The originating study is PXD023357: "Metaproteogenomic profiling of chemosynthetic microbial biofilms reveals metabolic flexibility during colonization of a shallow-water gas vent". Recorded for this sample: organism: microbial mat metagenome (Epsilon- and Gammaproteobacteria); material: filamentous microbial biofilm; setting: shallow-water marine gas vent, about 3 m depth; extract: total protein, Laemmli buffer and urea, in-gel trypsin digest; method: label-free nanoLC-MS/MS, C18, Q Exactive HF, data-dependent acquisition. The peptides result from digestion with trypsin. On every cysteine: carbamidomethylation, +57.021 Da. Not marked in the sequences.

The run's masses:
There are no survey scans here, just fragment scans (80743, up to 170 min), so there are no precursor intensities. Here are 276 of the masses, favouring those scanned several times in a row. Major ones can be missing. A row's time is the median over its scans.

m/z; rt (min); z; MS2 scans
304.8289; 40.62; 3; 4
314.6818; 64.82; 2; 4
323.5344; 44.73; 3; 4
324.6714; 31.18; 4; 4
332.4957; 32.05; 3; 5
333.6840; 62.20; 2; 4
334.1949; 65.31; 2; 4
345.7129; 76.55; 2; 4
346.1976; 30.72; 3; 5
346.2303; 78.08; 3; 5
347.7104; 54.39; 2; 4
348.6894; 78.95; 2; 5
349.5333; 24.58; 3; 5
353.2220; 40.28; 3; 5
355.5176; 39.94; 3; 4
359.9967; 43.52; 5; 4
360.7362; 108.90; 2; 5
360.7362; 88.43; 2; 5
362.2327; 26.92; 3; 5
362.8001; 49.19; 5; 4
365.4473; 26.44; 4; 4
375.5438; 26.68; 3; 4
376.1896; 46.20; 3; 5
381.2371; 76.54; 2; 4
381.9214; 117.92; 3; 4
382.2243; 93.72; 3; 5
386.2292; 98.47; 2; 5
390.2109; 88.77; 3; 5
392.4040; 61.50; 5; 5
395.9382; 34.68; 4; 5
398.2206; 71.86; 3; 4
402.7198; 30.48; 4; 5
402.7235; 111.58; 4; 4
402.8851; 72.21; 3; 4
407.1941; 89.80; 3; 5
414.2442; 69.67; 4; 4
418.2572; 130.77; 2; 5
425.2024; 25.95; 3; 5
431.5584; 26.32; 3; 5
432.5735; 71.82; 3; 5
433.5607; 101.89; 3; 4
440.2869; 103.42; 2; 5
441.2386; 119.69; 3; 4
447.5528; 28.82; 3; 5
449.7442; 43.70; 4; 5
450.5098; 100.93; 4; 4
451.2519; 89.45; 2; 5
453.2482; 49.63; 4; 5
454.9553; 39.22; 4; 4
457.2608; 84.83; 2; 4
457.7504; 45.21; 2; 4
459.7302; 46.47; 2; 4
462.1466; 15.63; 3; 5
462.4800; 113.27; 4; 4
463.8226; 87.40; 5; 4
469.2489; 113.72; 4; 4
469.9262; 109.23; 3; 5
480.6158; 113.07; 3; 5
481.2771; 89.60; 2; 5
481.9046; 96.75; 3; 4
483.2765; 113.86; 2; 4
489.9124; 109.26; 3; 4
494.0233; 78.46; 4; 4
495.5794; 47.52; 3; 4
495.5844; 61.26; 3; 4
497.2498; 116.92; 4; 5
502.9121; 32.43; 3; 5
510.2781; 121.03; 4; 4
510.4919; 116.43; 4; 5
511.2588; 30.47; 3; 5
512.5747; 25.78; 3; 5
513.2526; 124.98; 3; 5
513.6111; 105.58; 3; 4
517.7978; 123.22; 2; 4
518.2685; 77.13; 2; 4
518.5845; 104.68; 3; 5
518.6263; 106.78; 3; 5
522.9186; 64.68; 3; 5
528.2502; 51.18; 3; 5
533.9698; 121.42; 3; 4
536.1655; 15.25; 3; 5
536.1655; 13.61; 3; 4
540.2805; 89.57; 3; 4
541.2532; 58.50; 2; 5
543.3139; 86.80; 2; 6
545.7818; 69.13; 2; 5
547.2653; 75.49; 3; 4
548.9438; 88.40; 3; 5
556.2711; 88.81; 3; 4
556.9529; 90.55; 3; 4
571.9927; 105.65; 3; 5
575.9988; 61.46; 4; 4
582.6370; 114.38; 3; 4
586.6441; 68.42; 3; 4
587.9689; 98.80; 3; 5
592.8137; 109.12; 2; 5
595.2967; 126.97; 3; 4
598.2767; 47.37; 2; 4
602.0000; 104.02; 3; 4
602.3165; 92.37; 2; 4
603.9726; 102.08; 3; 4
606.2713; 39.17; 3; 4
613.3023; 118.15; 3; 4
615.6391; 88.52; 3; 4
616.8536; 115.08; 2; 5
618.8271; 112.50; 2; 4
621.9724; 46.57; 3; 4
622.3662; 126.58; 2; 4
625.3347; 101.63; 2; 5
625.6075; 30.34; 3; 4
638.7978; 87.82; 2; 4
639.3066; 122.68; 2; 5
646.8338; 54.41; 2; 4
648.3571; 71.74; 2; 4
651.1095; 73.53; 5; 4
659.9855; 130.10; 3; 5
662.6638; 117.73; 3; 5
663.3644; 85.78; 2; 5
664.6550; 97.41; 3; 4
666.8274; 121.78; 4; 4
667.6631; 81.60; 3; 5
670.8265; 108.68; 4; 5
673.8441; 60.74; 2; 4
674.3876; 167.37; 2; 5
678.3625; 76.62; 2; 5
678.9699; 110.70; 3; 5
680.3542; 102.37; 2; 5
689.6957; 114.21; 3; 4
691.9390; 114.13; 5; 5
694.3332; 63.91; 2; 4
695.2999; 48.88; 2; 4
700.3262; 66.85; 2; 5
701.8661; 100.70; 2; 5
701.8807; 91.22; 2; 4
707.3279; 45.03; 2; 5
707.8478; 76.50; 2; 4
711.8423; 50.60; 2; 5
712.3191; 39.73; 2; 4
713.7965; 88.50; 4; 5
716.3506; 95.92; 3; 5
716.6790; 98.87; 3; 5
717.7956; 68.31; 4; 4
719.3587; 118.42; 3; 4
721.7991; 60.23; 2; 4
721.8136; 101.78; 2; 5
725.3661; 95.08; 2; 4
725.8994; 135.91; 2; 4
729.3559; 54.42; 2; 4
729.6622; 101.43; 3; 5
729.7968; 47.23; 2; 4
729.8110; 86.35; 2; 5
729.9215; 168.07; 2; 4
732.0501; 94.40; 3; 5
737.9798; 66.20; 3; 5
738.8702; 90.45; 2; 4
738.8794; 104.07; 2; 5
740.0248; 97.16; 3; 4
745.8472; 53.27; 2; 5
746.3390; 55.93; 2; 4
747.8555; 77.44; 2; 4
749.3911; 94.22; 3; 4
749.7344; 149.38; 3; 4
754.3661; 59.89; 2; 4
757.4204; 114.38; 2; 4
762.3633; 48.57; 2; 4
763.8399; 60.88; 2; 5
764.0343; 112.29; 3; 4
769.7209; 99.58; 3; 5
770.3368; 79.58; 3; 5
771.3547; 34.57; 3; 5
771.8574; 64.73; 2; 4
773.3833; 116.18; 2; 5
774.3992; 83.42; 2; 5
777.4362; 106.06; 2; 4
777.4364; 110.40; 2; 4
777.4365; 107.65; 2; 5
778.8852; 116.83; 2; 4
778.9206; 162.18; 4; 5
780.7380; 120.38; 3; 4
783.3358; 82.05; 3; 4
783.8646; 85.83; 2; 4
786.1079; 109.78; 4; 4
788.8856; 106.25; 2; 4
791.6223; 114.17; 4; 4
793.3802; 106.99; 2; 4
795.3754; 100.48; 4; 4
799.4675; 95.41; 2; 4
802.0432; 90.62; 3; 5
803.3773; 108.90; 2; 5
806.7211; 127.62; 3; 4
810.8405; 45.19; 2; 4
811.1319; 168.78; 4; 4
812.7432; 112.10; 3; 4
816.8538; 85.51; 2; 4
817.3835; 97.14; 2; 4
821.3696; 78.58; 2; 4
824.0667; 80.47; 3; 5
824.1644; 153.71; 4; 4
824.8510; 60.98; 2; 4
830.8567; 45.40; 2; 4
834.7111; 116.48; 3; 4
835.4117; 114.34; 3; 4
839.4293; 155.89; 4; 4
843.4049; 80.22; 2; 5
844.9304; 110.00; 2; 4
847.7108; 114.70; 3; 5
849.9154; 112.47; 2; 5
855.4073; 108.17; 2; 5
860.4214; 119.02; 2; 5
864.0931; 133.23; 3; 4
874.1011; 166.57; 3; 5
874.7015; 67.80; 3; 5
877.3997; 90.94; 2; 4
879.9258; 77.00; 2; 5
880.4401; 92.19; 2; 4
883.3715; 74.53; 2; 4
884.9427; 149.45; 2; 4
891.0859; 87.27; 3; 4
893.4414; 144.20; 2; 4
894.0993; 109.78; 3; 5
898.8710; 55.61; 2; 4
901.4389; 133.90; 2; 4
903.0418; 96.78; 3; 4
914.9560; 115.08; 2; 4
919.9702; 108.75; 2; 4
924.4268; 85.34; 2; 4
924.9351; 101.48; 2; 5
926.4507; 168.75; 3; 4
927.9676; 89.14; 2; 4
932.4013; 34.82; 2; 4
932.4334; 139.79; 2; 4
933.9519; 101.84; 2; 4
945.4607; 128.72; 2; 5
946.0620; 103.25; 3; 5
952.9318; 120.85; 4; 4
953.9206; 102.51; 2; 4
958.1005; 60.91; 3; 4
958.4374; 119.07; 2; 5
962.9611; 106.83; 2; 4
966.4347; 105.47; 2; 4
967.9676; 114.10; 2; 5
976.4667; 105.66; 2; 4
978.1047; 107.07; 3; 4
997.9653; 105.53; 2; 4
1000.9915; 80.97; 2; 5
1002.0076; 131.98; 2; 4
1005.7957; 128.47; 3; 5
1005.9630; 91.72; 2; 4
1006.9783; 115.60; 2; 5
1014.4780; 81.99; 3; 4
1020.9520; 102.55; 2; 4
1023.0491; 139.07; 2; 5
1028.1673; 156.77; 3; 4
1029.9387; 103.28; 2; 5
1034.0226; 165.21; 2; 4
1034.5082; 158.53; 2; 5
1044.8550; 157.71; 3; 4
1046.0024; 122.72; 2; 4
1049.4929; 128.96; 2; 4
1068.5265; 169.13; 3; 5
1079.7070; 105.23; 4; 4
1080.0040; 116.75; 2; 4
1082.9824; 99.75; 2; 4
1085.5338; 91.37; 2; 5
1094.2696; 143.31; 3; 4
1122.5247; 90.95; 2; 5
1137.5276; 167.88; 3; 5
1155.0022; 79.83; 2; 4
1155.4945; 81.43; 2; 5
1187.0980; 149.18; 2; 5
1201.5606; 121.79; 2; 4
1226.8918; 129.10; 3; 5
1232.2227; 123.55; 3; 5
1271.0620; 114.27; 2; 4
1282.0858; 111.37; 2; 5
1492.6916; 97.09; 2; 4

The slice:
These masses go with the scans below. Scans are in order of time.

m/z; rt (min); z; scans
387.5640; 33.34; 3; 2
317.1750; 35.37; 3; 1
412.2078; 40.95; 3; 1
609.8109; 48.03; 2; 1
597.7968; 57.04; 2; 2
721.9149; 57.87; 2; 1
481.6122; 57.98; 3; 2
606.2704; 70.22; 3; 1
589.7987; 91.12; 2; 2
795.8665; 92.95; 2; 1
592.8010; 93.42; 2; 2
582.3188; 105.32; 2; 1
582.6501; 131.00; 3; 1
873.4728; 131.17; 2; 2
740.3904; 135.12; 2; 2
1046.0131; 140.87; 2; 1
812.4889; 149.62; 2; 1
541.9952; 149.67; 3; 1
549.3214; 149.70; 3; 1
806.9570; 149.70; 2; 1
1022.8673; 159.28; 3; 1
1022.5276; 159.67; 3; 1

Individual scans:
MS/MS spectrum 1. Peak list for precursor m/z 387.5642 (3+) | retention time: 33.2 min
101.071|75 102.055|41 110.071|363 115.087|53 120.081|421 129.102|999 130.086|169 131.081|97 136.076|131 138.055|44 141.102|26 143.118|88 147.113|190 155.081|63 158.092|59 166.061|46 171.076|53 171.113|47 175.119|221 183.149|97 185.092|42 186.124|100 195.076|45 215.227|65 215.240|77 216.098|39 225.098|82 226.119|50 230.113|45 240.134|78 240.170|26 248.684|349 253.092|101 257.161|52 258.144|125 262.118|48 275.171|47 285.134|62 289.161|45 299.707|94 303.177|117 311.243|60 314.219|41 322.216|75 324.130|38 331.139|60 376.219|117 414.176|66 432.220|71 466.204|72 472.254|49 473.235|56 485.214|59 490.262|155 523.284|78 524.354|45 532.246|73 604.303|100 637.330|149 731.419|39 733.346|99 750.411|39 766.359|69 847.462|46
Top hit: GKKPIFNTQK - 99%
Assignments: y_1-H2O (129.102); immonium F (120.081); y_1 (147.113); y_1-NH3 (130.086); y_4 (490.262); y_5 (637.330); y_2-NH3 (258.144); y_3 (376.219); b_2 (186.124); immonium Q (101.071); y_4-NH3 (473.235); y_2-H2O (257.161); y_4-H2O (472.254); y_2 (275.171); y_7 (847.462); b_5 (524.354); b_3 (314.219); y_6 (750.411)

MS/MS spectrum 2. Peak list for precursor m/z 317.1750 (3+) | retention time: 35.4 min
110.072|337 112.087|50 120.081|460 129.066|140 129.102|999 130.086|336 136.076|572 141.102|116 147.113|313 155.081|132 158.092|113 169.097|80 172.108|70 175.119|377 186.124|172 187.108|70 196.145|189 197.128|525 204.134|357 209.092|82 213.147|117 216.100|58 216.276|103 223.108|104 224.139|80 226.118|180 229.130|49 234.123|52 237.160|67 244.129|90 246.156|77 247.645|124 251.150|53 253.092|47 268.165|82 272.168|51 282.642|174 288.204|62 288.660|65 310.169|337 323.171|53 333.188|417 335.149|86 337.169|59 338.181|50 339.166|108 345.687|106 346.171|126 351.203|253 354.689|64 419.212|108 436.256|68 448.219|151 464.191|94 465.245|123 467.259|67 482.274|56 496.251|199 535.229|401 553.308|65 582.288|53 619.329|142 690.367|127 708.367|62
Top hit: QIDKNFGK - 99%
Assignments: y_1-H2O (129.102); immonium F (120.081); y_2 (204.134); y_1-NH3 (130.086); y_1 (147.113); y_3 (351.203); y_2-H2O (186.124); y_4-NH3 (448.219); y_6-NH3^2 (346.171); y_4 (465.245); b_3-H2O (339.166); b_2-H2O (224.139); y_2-NH3 (187.108); b_4-H2O (467.259); y_5-NH3^2 (288.660); y_6^2 (354.689); y_6 (708.367); b_5-NH3 (582.288)

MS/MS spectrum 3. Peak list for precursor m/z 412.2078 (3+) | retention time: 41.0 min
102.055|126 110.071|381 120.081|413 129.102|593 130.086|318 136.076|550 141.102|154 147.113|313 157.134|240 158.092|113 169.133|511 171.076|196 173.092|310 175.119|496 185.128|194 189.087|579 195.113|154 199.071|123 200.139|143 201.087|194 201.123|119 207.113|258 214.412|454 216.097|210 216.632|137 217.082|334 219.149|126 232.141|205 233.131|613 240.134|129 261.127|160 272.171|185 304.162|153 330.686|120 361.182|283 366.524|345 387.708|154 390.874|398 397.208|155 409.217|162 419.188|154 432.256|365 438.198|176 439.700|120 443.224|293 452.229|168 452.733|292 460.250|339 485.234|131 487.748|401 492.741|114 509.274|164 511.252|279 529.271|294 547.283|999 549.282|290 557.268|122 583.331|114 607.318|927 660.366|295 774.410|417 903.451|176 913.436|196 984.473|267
Top hit: M(ox)LAENIDREK - 99%
Assignments: y_4 (547.283); a_2 (233.131); y_1-H2O (129.102); y_6 (774.410); y_8^2 (487.748); precursor-CH4SO^3 (390.874); y_3 (432.256); y_1-NH3 (130.086); y_1 (147.113); y_5 (660.366); y_4-H2O (529.271); y_7-H2O^2 (443.224); b_5-CH4SO (511.252); y_7 (903.451); y_7^2 (452.229); b_2 (261.127); b_4-CH4SO (397.208); y_6^2 (387.708); y_3^2 (216.632); immonium E (102.055); y_5^2 (330.686)

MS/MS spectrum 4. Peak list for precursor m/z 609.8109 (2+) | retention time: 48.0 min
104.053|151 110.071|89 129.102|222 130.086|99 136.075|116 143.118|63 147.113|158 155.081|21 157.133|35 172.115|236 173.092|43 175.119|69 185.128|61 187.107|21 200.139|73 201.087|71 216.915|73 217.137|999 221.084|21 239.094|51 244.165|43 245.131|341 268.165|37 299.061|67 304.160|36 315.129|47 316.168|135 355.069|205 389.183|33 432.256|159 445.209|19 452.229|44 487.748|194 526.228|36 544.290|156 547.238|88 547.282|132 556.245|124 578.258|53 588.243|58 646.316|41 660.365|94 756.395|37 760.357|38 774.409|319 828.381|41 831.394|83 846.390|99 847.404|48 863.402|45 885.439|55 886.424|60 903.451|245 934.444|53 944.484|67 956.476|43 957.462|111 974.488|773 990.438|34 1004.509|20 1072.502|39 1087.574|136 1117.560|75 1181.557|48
Compared with scan 3, the neutral mass is about 15.99 Da lighter. The peaks in common include scan 3's y_1, y_3, y_4, y_5, y_6, y_7, y_7^2 and y_8^2. Shifted by that mass: scan 3's b_2 to 245.131.
Top hit: MLAENIDREK - 99%
Assignments: a_2 (217.137); y_8 (974.488); b_2 (245.131); y_6 (774.409); y_7 (903.451); y_1-H2O (129.102); y_8^2 (487.748); y_3 (432.256); y_1 (147.113); y_9^2 (544.290); immonium M (104.053); y_9 (1087.574); b_3 (316.168); y_4 (547.282); y_8-NH3 (957.462); y_1-NH3 (130.086); y_5 (660.365); int(AE) (201.087); int(LA) (185.128); y_7-NH3 (886.424); y_7-H2O (885.439); int(AEN) (315.129); y_7^2 (452.229); int(AE-CO) (173.092); y_8-H2O (956.476); b_9 (1072.502); y_6-H2O (756.395); int(LA-CO) (157.133); b_4 (445.209)

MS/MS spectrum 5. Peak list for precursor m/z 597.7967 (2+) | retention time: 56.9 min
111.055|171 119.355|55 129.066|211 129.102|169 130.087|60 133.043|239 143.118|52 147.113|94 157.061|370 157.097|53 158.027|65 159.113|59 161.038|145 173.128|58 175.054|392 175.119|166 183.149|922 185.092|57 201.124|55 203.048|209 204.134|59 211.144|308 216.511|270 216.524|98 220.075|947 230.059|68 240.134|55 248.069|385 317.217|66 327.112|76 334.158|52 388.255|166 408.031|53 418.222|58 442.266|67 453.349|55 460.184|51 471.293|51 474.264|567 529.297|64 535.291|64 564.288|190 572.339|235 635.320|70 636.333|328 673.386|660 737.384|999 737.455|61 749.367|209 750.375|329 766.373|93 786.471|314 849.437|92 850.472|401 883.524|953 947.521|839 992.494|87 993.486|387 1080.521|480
Top hit: CSPITTM(ox)AGIK - 99%
Assignments: y_7 (737.384); y_9-CH4SO (883.524); a_2 (220.075); y_9 (947.521); y_7-CH4SO (673.386); y_9^2 (474.264); y_8 (850.472); b_2 (248.069); y_6 (636.333); y_8-CH4SO (786.471); a_1 (133.043); y_6-CH4SO (572.339); y_1-H2O (129.102); y_4 (388.255); y_1 (147.113); b_3-H2O (327.112); b_2-H2O (230.059); y_9-CH4SO^2 (442.266); y_3 (317.217); y_5 (535.291); y_1-NH3 (130.087); y_5-CH4SO (471.293)

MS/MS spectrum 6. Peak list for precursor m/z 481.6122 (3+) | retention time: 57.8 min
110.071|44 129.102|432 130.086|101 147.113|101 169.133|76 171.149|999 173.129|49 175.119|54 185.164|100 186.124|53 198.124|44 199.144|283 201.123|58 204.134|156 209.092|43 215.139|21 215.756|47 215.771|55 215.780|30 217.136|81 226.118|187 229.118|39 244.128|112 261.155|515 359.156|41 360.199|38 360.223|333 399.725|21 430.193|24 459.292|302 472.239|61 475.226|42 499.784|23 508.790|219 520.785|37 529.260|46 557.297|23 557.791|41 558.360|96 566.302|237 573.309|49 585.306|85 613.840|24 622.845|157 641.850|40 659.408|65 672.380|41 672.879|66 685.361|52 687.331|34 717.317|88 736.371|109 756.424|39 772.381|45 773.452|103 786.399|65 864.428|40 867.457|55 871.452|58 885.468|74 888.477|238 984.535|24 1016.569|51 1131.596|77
Top hit: VVIDKDNTVVVGGK - 99%
Assignments: a_2 (171.149); y_3 (261.155); y_1-H2O (129.102); y_4 (360.223); y_5 (459.292); b_2 (199.144); y_9 (888.477); y_11^2 (566.302); y_10^2 (508.790); y_12^2 (622.845); y_2 (204.134); y_3-NH3 (244.128); y_8 (773.452); y_1-NH3 (130.086); y_1 (147.113); y_6 (558.360); y_11 (1131.596); b_8 (885.468); y_13^2 M+1 (672.879); y_7 (659.408); int(IDKD) (472.239); y_9-NH3 (871.452); int(TV) (201.123); b_8-H2O (867.457); y_2-H2O (186.124); y_10 (1016.569); int(TV-CO) (173.129); int(DKD) (359.156); y_11-NH3^2 (557.791); y_13^2 (672.380); int(ID) (229.118); y_8-NH3 (756.424); b_9 (984.535); int(DNTV) (430.193); y_12-H2O^2 (613.840); y_10-H2O^2 (499.784); y_11-H2O^2 (557.297)

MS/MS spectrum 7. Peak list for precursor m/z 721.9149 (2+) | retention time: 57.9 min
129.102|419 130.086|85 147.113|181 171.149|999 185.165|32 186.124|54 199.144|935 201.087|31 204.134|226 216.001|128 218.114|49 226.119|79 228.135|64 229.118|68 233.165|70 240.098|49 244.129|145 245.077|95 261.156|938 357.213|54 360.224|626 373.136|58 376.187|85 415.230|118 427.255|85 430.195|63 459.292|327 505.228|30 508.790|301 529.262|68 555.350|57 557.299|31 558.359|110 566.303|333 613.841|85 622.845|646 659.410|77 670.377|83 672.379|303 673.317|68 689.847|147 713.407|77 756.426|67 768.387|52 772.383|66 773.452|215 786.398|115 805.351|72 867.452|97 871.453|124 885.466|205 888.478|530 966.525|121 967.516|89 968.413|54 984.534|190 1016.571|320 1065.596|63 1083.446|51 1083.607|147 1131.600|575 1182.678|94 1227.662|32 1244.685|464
Same neutral mass as scan 6, in a different charge state and at about the same time. Shared peaks include that scan's y_8, y_9, y_10, y_10^2, y_11, y_11^2, y_12^2 and y_13^2.
Top hit: VVIDKDNTVVVGGK - 99%
Assignments: a_2 (171.149); y_3 (261.156); b_2 (199.144); y_12^2 (622.845); y_4 (360.224); y_11 (1131.600); y_9 (888.478); y_12 (1244.685); y_1-H2O (129.102); y_11^2 (566.303); y_5 (459.292); y_10 (1016.571); y_13^2 (672.379); y_10^2 (508.790); y_2 (204.134); y_8 (773.452); b_8 (885.466); b_9 (984.534); y_1 (147.113); b_10 (1083.607); y_3-NH3 (244.129); y_9-NH3 (871.453); b_9-H2O (966.525); y_6 (558.359); b_8-H2O (867.452); b_11 (1182.678); b_9-NH3 (967.516); y_1-NH3 (130.086); b_4 (427.255); y_12-H2O^2 (613.841); b_6 (670.377); y_7 (659.410); precursor-NH3^2 (713.407); int(ID) (229.118); y_8-NH3 (756.426); b_10-H2O (1065.596); int(DNTV) (430.195); b_5 (555.350); int(IDK) (357.213); y_2-H2O (186.124); y_12-NH3 (1227.662); y_11-H2O^2 (557.299)

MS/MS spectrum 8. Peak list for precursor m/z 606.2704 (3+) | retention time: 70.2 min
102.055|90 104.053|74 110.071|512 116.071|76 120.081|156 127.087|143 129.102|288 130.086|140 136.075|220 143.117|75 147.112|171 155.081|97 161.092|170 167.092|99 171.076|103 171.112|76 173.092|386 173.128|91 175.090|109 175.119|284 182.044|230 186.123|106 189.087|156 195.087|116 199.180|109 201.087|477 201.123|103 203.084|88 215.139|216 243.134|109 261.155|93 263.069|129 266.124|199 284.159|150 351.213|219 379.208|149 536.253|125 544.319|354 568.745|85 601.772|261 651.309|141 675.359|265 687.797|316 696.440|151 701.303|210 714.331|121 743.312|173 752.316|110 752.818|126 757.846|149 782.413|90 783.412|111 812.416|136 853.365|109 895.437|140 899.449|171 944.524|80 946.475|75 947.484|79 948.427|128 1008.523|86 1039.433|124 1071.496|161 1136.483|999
Top hit: AEIEGDMGDSHMGLQAR - 99%
Assignments: immonium H (110.071); b_2 (201.087); a_2 (173.092); y_5 (544.319); y_13^2 (687.797); y_1 (175.119); y_6 (675.359); y_11^2 (601.772); y_14-H2O^2 (743.312); y_8 (899.449); y_10 (1071.496); y_7 (812.416); y_14^2 M+1 (752.818); y_10^2 (536.253); y_14^2 (752.316); immonium E (102.055); immonium M (104.053)
Probably co-isolated: TSIIAGHPGESDEAFER (3+), giving b_2 (189.087); y_5 (651.309); y_7 (853.365); y_9 (1039.433); y_10 (1136.483)

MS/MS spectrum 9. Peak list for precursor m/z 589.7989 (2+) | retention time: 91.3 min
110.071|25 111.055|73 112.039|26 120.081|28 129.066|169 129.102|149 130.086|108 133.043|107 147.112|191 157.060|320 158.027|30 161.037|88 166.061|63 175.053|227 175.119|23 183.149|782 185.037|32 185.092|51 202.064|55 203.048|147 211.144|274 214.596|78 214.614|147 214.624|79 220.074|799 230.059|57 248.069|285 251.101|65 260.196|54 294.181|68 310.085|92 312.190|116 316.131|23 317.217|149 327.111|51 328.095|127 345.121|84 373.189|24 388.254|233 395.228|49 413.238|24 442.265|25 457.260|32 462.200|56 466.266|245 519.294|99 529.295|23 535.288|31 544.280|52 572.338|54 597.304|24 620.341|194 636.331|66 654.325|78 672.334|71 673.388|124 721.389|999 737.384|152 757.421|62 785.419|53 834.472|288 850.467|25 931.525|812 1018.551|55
Compared with scan 5, the neutral mass is about 16.00 Da lighter. The peaks in common include that scan's b_2, y_1, y_3 and y_4. Moved by the same mass: that scan's y_5 to 519.294, y_6 to 620.341, y_7 to 721.389, y_8 to 834.472, y_9 to 931.525.
Top hit: CSPITTMAGIK - 99%
Assignments: y_7 (721.389); y_9 (931.525); a_2 (220.074); int(PI-CO) (183.149); y_8 (834.472); b_2 (248.069); int(PI) (211.144); y_9^2 (466.266); y_4 (388.254); y_6 (620.341); y_1 (147.112); int(AG) (129.066); y_1-H2O (129.102); y_3 (317.217); int(PIT) (312.190); y_1-NH3 (130.086); a_1 (133.043); y_5 (519.294); b_3 (345.121); int(PIT-H2O) (294.181); b_2-H2O (230.059); y_10 (1018.551); y_2 (260.196); int(PITTM) (544.280); int(SP) (185.092); b_3-H2O (327.111); y_9-H2O^2 (457.260); int(PITT) (413.238); int(MAGI) (373.189)

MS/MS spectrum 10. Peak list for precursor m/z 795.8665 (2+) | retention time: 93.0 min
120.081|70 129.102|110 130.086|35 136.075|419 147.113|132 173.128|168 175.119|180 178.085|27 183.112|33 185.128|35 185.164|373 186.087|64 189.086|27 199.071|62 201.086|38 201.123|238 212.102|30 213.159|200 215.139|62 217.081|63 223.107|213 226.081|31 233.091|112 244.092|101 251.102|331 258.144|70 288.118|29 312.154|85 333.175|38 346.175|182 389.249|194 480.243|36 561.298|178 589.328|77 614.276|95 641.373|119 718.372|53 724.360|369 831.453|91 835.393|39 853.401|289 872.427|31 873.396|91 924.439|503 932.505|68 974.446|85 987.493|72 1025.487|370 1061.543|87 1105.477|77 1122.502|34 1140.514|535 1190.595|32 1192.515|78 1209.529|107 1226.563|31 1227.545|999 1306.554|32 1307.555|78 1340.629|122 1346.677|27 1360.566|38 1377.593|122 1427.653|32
Top hit: YSISN(deam)TAEYGDLTR - 99%
Assignments: y_11 (1227.545); y_10 (1140.514); y_8 (924.439); immonium Y (136.075); y_9 (1025.487); y_6 (724.360); b_2 (251.102); y_7 (853.401); int(SI) (201.123); a_2 (223.107); y_3 (389.249); b_3-H2O (346.175); y_1 (175.119); y_5 (561.298); int(SI-CO) (173.128); y_12 (1340.629); b_2-H2O (233.091); y_11-H2O (1209.529); y_11^2 (614.276); int(N(deam)T) (217.081); int(LT) (215.139); int(N(deam)T-H2O) (199.071); y_7-H2O (835.393); int(AE) (201.086); y_10-H2O (1122.502); int(SI-H2O) (183.112); y_13 (1427.653); int(N(deam)TA) (288.118); int(N(deam)T-CO) (189.086)

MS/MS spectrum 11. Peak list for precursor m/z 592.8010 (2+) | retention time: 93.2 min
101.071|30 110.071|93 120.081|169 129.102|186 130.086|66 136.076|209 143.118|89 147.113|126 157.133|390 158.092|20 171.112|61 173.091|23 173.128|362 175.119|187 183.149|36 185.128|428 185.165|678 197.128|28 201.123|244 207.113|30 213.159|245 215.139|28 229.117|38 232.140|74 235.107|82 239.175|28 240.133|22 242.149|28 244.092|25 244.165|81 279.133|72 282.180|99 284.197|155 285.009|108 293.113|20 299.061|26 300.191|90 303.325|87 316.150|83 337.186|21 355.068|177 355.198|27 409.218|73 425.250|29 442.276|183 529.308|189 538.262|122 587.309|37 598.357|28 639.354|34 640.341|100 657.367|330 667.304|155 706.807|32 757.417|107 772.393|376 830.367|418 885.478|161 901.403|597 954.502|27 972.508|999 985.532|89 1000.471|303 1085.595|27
Top hit: ALVAYEESFR - 99%
Assignments: y_7 (901.403); b_2 (185.128); y_6 (830.367); a_2 (157.133); y_8 (1000.471); immonium Y (136.076); y_1 (175.119); immonium F (120.081); b_3 (284.197); y_5 (667.304); y_4 (538.262); y_3 (409.218); y_1-NH3 (158.092)

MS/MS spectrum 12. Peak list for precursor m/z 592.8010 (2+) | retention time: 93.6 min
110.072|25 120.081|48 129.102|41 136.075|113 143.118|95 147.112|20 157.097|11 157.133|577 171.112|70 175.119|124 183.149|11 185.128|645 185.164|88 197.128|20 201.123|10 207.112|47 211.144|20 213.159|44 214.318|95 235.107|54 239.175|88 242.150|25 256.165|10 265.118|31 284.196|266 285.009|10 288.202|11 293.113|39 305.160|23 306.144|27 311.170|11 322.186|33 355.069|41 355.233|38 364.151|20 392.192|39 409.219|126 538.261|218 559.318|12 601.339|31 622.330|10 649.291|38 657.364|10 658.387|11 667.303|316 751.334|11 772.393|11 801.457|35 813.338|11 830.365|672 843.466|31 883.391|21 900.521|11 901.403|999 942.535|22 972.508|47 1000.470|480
The same precursor as scan 11 and at about the same time. The peaks in common include that scan's b_3, y_1, y_3, y_4, y_5, y_6, y_7 and y_8.
Top hit: ALVAYEESFR - 99%
Assignments: y_7 (901.403); y_6 (830.365); b_2 (185.128); a_2 (157.133); y_8 (1000.470); y_5 (667.303); b_3 (284.196); y_4 (538.261); y_3 (409.219); y_1 (175.119); immonium Y (136.075); int(VA-CO) (143.118); int(LV-CO) (185.164); int(VA) (171.112); int(AY) (235.107); immonium F (120.081); int(AY-CO) (207.112); int(LV) (213.159); int(YE) (293.113); y_3-NH3 (392.192); b_4 (355.233); y_5-H2O (649.291); y_2 (322.186); int(YE-CO) (265.118); y_2-NH3 (305.160); y_7-H2O (883.391); int(AYE) (364.151); y_6-NH3 (813.338)

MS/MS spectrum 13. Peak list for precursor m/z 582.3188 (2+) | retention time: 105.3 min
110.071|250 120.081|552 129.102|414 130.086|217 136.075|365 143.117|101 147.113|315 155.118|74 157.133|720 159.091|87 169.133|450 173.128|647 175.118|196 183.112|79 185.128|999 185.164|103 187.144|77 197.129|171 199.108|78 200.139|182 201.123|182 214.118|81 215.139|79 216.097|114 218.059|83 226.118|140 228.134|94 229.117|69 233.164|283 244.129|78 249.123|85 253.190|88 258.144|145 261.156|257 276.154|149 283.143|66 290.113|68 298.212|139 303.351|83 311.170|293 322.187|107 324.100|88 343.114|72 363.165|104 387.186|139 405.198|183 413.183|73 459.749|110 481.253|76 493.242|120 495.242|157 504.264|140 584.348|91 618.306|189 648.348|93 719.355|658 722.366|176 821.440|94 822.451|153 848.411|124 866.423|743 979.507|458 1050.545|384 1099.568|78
Top hit: IALFTNVEEK - 99%
Assignments: b_2 (185.128); y_7 (866.423); a_2 (157.133); y_6 (719.355); immonium F (120.081); y_8 (979.507); y_1-H2O (129.102); y_9 (1050.545); y_1 (147.113); y_1-NH3 (130.086); y_5 (618.306); y_3 (405.198); int(VE-CO) (201.123); y_2 (276.154); y_2-H2O (258.144); y_4 (504.264); b_3 (298.212); y_3-H2O (387.186); y_7-H2O (848.411); int(TN) (216.097); int(FTN) (363.165); int(FT) (249.123); int(NV) (214.118); y_8-H2O^2 (481.253); int(VE) (229.117)

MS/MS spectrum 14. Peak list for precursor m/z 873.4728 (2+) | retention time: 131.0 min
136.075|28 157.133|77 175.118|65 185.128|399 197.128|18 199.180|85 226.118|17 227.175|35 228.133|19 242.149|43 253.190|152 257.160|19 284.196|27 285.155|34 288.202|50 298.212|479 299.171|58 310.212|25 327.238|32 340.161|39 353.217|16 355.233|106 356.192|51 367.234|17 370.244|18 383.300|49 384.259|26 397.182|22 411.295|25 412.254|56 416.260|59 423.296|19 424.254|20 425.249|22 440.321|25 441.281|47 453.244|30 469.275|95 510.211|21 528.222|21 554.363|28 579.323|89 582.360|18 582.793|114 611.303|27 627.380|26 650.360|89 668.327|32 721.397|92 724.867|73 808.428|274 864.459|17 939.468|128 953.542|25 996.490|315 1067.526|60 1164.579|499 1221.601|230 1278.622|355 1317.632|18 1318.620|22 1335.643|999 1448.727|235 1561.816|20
Top hit: no confident match

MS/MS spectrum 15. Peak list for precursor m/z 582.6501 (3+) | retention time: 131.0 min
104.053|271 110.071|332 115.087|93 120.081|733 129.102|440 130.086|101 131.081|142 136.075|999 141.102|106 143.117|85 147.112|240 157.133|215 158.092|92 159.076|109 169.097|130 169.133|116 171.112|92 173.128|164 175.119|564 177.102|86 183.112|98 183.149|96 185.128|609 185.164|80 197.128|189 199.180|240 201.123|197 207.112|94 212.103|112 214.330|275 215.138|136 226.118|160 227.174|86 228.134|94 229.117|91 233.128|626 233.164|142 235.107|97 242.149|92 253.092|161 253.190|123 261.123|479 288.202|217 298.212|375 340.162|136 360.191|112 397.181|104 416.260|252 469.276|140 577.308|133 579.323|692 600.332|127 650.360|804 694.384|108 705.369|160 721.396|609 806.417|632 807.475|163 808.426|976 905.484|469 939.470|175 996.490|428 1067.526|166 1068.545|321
Top hit: none found

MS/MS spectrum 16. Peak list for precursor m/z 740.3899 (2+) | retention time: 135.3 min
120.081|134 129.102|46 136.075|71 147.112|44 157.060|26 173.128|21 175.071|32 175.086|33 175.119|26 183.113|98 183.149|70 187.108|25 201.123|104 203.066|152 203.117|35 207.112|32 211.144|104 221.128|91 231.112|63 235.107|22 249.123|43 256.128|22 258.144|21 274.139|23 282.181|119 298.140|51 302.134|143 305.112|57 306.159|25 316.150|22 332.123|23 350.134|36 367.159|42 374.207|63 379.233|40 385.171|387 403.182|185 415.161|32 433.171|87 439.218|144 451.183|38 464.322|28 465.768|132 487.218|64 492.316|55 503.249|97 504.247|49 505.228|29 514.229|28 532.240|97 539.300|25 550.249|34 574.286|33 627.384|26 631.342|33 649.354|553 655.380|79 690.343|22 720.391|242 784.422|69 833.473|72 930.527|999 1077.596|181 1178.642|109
Top hit: unassigned

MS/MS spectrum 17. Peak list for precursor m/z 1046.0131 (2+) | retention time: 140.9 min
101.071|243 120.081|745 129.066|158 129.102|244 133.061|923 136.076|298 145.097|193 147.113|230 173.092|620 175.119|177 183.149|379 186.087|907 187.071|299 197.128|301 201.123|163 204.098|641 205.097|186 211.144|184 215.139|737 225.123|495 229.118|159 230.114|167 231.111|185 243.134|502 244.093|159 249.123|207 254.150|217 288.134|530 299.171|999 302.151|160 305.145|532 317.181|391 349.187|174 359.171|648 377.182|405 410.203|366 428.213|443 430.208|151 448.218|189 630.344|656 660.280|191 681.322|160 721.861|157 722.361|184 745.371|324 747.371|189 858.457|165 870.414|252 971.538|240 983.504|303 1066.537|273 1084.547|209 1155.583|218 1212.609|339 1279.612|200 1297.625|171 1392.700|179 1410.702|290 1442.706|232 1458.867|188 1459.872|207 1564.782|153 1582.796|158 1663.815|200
Top hit: ELGQPIIM(ox)HDFLTAGFTAN - 90%
Assignments: int(LGQ) (299.171); y_1 (133.061); y_2-H2O (186.087); immonium F (120.081); a_2 (215.139); y_2 (204.098); y_3 (305.145); b_2 (243.134); b_2-H2O (225.123); b_4 (428.213); int(TAGF) (377.182); b_4-H2O (410.203); y_2-NH3 (187.071); b_12 (1410.702); immonium Q (101.071); y_15 (1663.815); b_11-H2O (1279.612); b_13-H2O^2 (747.371); b_12-H2O (1392.700); b_11 (1297.625); int(TAG) (230.114); y_7 (681.322); b_14 (1582.796); b_14-H2O (1564.782)

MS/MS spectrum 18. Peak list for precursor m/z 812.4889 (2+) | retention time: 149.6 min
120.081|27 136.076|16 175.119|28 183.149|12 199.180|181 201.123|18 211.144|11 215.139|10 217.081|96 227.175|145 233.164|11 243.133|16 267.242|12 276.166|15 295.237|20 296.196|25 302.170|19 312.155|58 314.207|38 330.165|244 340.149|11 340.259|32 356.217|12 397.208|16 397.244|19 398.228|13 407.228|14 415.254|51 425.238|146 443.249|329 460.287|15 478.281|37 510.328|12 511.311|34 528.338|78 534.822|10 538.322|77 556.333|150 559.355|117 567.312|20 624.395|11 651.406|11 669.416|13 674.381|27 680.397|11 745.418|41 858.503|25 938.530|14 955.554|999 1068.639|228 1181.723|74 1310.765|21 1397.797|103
Top hit: LISEIIPLADVAITR - 99%
Assignments: y_9 (955.554); b_4 (443.249); int(ISE) (330.165); y_10 (1068.639); a_2 (199.180); b_5 (556.333); b_4-H2O (425.238); b_2 (227.175); y_5 (559.355); y_13 (1397.797); int(SE) (217.081); a_5 (528.338); b_5-H2O (538.322); y_11 (1181.723); int(ISE-H2O) (312.155); a_4 (415.254); y_7 (745.418); b_3 (314.207); y_9^2 (478.281); y_1 (175.119); y_6 (674.381); y_8 (858.503); b_3-H2O (296.196); y_12 (1310.765); int(PLADVA) (567.312); int(IS) (201.123); int(PLAD) (397.208); int(EI) (243.133); y_2 (276.166); y_4 (460.287); y_9-NH3 (938.530); b_6 (669.416); int(EII) (356.217); int(IP-CO) (183.149); b_6-H2O (651.406); int(IP) (211.144); y_10^2 (534.822); int(IT) (215.139)

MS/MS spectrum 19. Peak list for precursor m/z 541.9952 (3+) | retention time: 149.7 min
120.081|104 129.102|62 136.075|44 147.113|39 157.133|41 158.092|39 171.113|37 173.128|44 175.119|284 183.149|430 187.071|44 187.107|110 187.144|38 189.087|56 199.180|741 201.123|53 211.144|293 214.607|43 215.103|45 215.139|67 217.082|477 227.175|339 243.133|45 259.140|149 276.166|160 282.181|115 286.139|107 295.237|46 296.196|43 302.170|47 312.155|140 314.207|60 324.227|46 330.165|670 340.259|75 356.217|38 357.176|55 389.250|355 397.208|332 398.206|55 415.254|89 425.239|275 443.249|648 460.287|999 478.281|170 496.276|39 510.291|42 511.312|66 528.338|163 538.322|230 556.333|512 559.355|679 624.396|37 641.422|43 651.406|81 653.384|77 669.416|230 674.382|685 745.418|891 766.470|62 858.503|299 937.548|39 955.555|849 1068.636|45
The same neutral mass as scan 18, in a different charge state and at about the same time. The peaks in common include that scan's y_4, y_5, y_6, y_7, y_8, y_9, y_9^2 and y_10.
Top hit: LISEIIPLADVAITR - 99%
Assignments: y_4 (460.287); y_7 (745.418); y_9 (955.555); a_2 (199.180); y_6 (674.382); y_5 (559.355); int(ISE) (330.165); b_4 (443.249); b_5 (556.333); int(SE) (217.082); int(IP-CO) (183.149); y_3 (389.250); b_2 (227.175); int(PLAD) (397.208); y_8 (858.503); int(IP) (211.144); y_1 (175.119); b_4-H2O (425.239); b_5-H2O (538.322); b_6 (669.416); y_9^2 (478.281); a_5 (528.338); y_2 (276.166); y_2-NH3 (259.140); int(ISE-H2O) (312.155); int(PLA) (282.181); int(DV-CO) (187.107); int(ADV) (286.139); a_4 (415.254); b_6-H2O (651.406); int(IT) (215.139); b_7 (766.470); b_3 (314.207); int(SE-CO) (189.087); int(ADVA) (357.176); int(IS) (201.123); int(IIP) (324.227); int(EI) (243.133); int(DV) (215.103); y_10 (1068.636); int(IS-CO) (173.128); int(AD) (187.071); a_6 (641.422); b_3-H2O (296.196); y_1-NH3 (158.092); int(PLADV) (496.276); y_9-H2O (937.548); int(IT-CO) (187.144); int(EII) (356.217); int(VA) (171.113)

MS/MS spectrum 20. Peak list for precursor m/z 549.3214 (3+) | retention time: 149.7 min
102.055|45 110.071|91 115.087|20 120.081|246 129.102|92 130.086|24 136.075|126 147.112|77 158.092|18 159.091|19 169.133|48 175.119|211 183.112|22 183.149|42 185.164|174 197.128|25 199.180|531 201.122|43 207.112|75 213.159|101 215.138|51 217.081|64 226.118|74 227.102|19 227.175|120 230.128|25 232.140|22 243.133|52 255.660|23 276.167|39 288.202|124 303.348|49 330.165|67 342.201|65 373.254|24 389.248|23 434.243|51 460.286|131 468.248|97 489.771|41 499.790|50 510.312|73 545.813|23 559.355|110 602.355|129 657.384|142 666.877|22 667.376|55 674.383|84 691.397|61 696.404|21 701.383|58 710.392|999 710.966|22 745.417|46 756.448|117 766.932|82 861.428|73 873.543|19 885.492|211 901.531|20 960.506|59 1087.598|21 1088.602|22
Top hit: unidentified

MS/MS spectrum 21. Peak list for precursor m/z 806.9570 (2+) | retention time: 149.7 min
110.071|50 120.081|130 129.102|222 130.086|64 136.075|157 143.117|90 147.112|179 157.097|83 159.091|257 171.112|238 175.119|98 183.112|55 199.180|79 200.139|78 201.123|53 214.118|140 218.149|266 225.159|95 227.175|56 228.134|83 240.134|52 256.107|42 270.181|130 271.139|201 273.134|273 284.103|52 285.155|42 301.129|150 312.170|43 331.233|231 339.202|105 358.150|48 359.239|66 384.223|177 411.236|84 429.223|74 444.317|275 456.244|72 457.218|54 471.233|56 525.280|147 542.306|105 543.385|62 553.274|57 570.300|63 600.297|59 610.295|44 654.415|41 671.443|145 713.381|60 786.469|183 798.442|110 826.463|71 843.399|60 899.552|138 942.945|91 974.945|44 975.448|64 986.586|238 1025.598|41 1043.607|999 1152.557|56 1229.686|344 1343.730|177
Top hit: no reliable match

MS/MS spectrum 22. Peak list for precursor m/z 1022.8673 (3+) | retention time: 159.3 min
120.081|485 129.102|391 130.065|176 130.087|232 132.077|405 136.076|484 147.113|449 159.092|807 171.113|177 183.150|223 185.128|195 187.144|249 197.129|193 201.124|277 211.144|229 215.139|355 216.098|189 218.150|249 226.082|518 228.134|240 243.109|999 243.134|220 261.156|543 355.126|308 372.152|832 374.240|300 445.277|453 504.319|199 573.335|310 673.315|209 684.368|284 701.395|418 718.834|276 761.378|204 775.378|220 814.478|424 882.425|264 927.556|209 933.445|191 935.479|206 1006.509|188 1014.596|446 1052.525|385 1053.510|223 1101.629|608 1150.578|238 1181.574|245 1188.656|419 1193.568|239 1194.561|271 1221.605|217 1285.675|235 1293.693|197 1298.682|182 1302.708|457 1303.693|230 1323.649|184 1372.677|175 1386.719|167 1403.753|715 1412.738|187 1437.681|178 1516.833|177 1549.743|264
Top hit: NQEVDPLHIM(ox)WGLLTNSSSLLQQALNK at M+1 - 98%
Assignments: b_2 (243.109); b_3 (372.152); immonium W (159.092); y_13 (1403.753); y_10 (1101.629); y_2 (261.156); b_2-NH3 (226.082); y_12 (1302.708); y_4 (445.277); y_1 (147.113); y_9 (1014.596); y_7 (814.478); y_11 (1188.656); y_6 (701.395); y_1-H2O (129.102); int(LT) (215.139); y_5 (573.335); b_3-NH3 (355.126); y_3 (374.240); y_6-NH3 (684.368); int(SL) (201.124); b_12^2 (718.834); b_10 M+1 (1194.561); b_13 (1549.743); int(LT-CO) (187.144); int(LN) (228.134); b_10 (1193.568); y_12-NH3 (1285.675); y_1-NH3 (130.087); int(PL) (211.144); int(PL-CO) (183.150); b_13^2 (775.378); y_8 (927.556); int(AL) (185.128); int(LT-H2O) (197.129); b_8 (933.445); int(TN) (216.098); int(GL) (171.113); y_14 (1516.833); y_13-NH3 (1386.719)

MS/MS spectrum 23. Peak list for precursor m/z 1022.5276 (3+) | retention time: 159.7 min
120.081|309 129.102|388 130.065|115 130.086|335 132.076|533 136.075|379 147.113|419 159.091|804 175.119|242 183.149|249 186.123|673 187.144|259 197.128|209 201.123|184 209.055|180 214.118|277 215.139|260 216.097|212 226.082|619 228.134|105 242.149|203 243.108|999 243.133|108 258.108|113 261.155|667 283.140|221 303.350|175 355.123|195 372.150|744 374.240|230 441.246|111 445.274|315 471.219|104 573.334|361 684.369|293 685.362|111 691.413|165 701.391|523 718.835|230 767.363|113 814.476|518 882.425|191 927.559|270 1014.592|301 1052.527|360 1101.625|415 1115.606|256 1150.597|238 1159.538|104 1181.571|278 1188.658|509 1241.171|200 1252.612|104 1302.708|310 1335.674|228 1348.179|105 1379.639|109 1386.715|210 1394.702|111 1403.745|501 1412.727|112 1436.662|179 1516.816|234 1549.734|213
Top hit: NQEVDPLHIM(ox)WGLLTNSSSLLQQALNK - 99%
Assignments: b_2 (243.108); immonium W (159.091); b_3 (372.150); y_2 (261.155); b_2-NH3 (226.082); y_6 (701.391); y_7 (814.476); y_11 (1188.658); y_13 (1403.745); y_1 (147.113); y_10 (1101.625); y_1-H2O (129.102); y_5 (573.334); y_1-NH3 (130.086); y_4 (445.274); y_12 (1302.708); y_9 (1014.592); y_6-NH3 (684.369); y_8 (927.559); int(LT) (215.139); int(LT-CO) (187.144); y_14 (1516.816); b_12^2 (718.835); y_3 (374.240); b_13 (1549.734); int(TN) (216.097); y_13-NH3 (1386.715); int(LT-H2O) (197.128); int(LQ) (242.149); b_3-NH3 (355.123); int(SL) (201.123); b_12 (1436.662); int(QE) (258.108); b_25-NH3^2 (1394.702); int(LQQA) (441.246); b_11 (1379.639); int(LN) (228.134); b_4 (471.219)

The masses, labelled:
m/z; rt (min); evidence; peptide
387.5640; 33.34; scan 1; GKKPIFNTQK
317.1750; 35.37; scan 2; QIDKNFGK
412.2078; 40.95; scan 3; M(ox)LAENIDREK
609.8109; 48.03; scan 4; MLAENIDREK
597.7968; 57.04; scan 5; CSPITTM(ox)AGIK
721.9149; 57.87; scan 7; VVIDKDNTVVVGGK
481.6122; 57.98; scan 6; VVIDKDNTVVVGGK
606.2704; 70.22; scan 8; AEIEGDMGDSHMGLQAR
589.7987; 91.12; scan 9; CSPITTMAGIK
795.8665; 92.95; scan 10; YSISN(deam)TAEYGDLTR
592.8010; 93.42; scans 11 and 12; ALVAYEESFR
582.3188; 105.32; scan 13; IALFTNVEEK
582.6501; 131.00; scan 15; unlabelled
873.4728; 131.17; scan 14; unlabelled
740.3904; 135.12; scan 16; unlabelled
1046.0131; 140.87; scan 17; ELGQPIIM(ox)HDFLTAGFTAN
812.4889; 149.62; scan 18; LISEIIPLADVAITR
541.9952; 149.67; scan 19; LISEIIPLADVAITR
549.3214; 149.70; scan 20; unlabelled
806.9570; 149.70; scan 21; unlabelled
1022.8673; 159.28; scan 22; NQEVDPLHIM(ox)WGLLTNSSSLLQQALNK at M+1
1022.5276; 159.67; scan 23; NQEVDPLHIM(ox)WGLLTNSSSLLQQALNK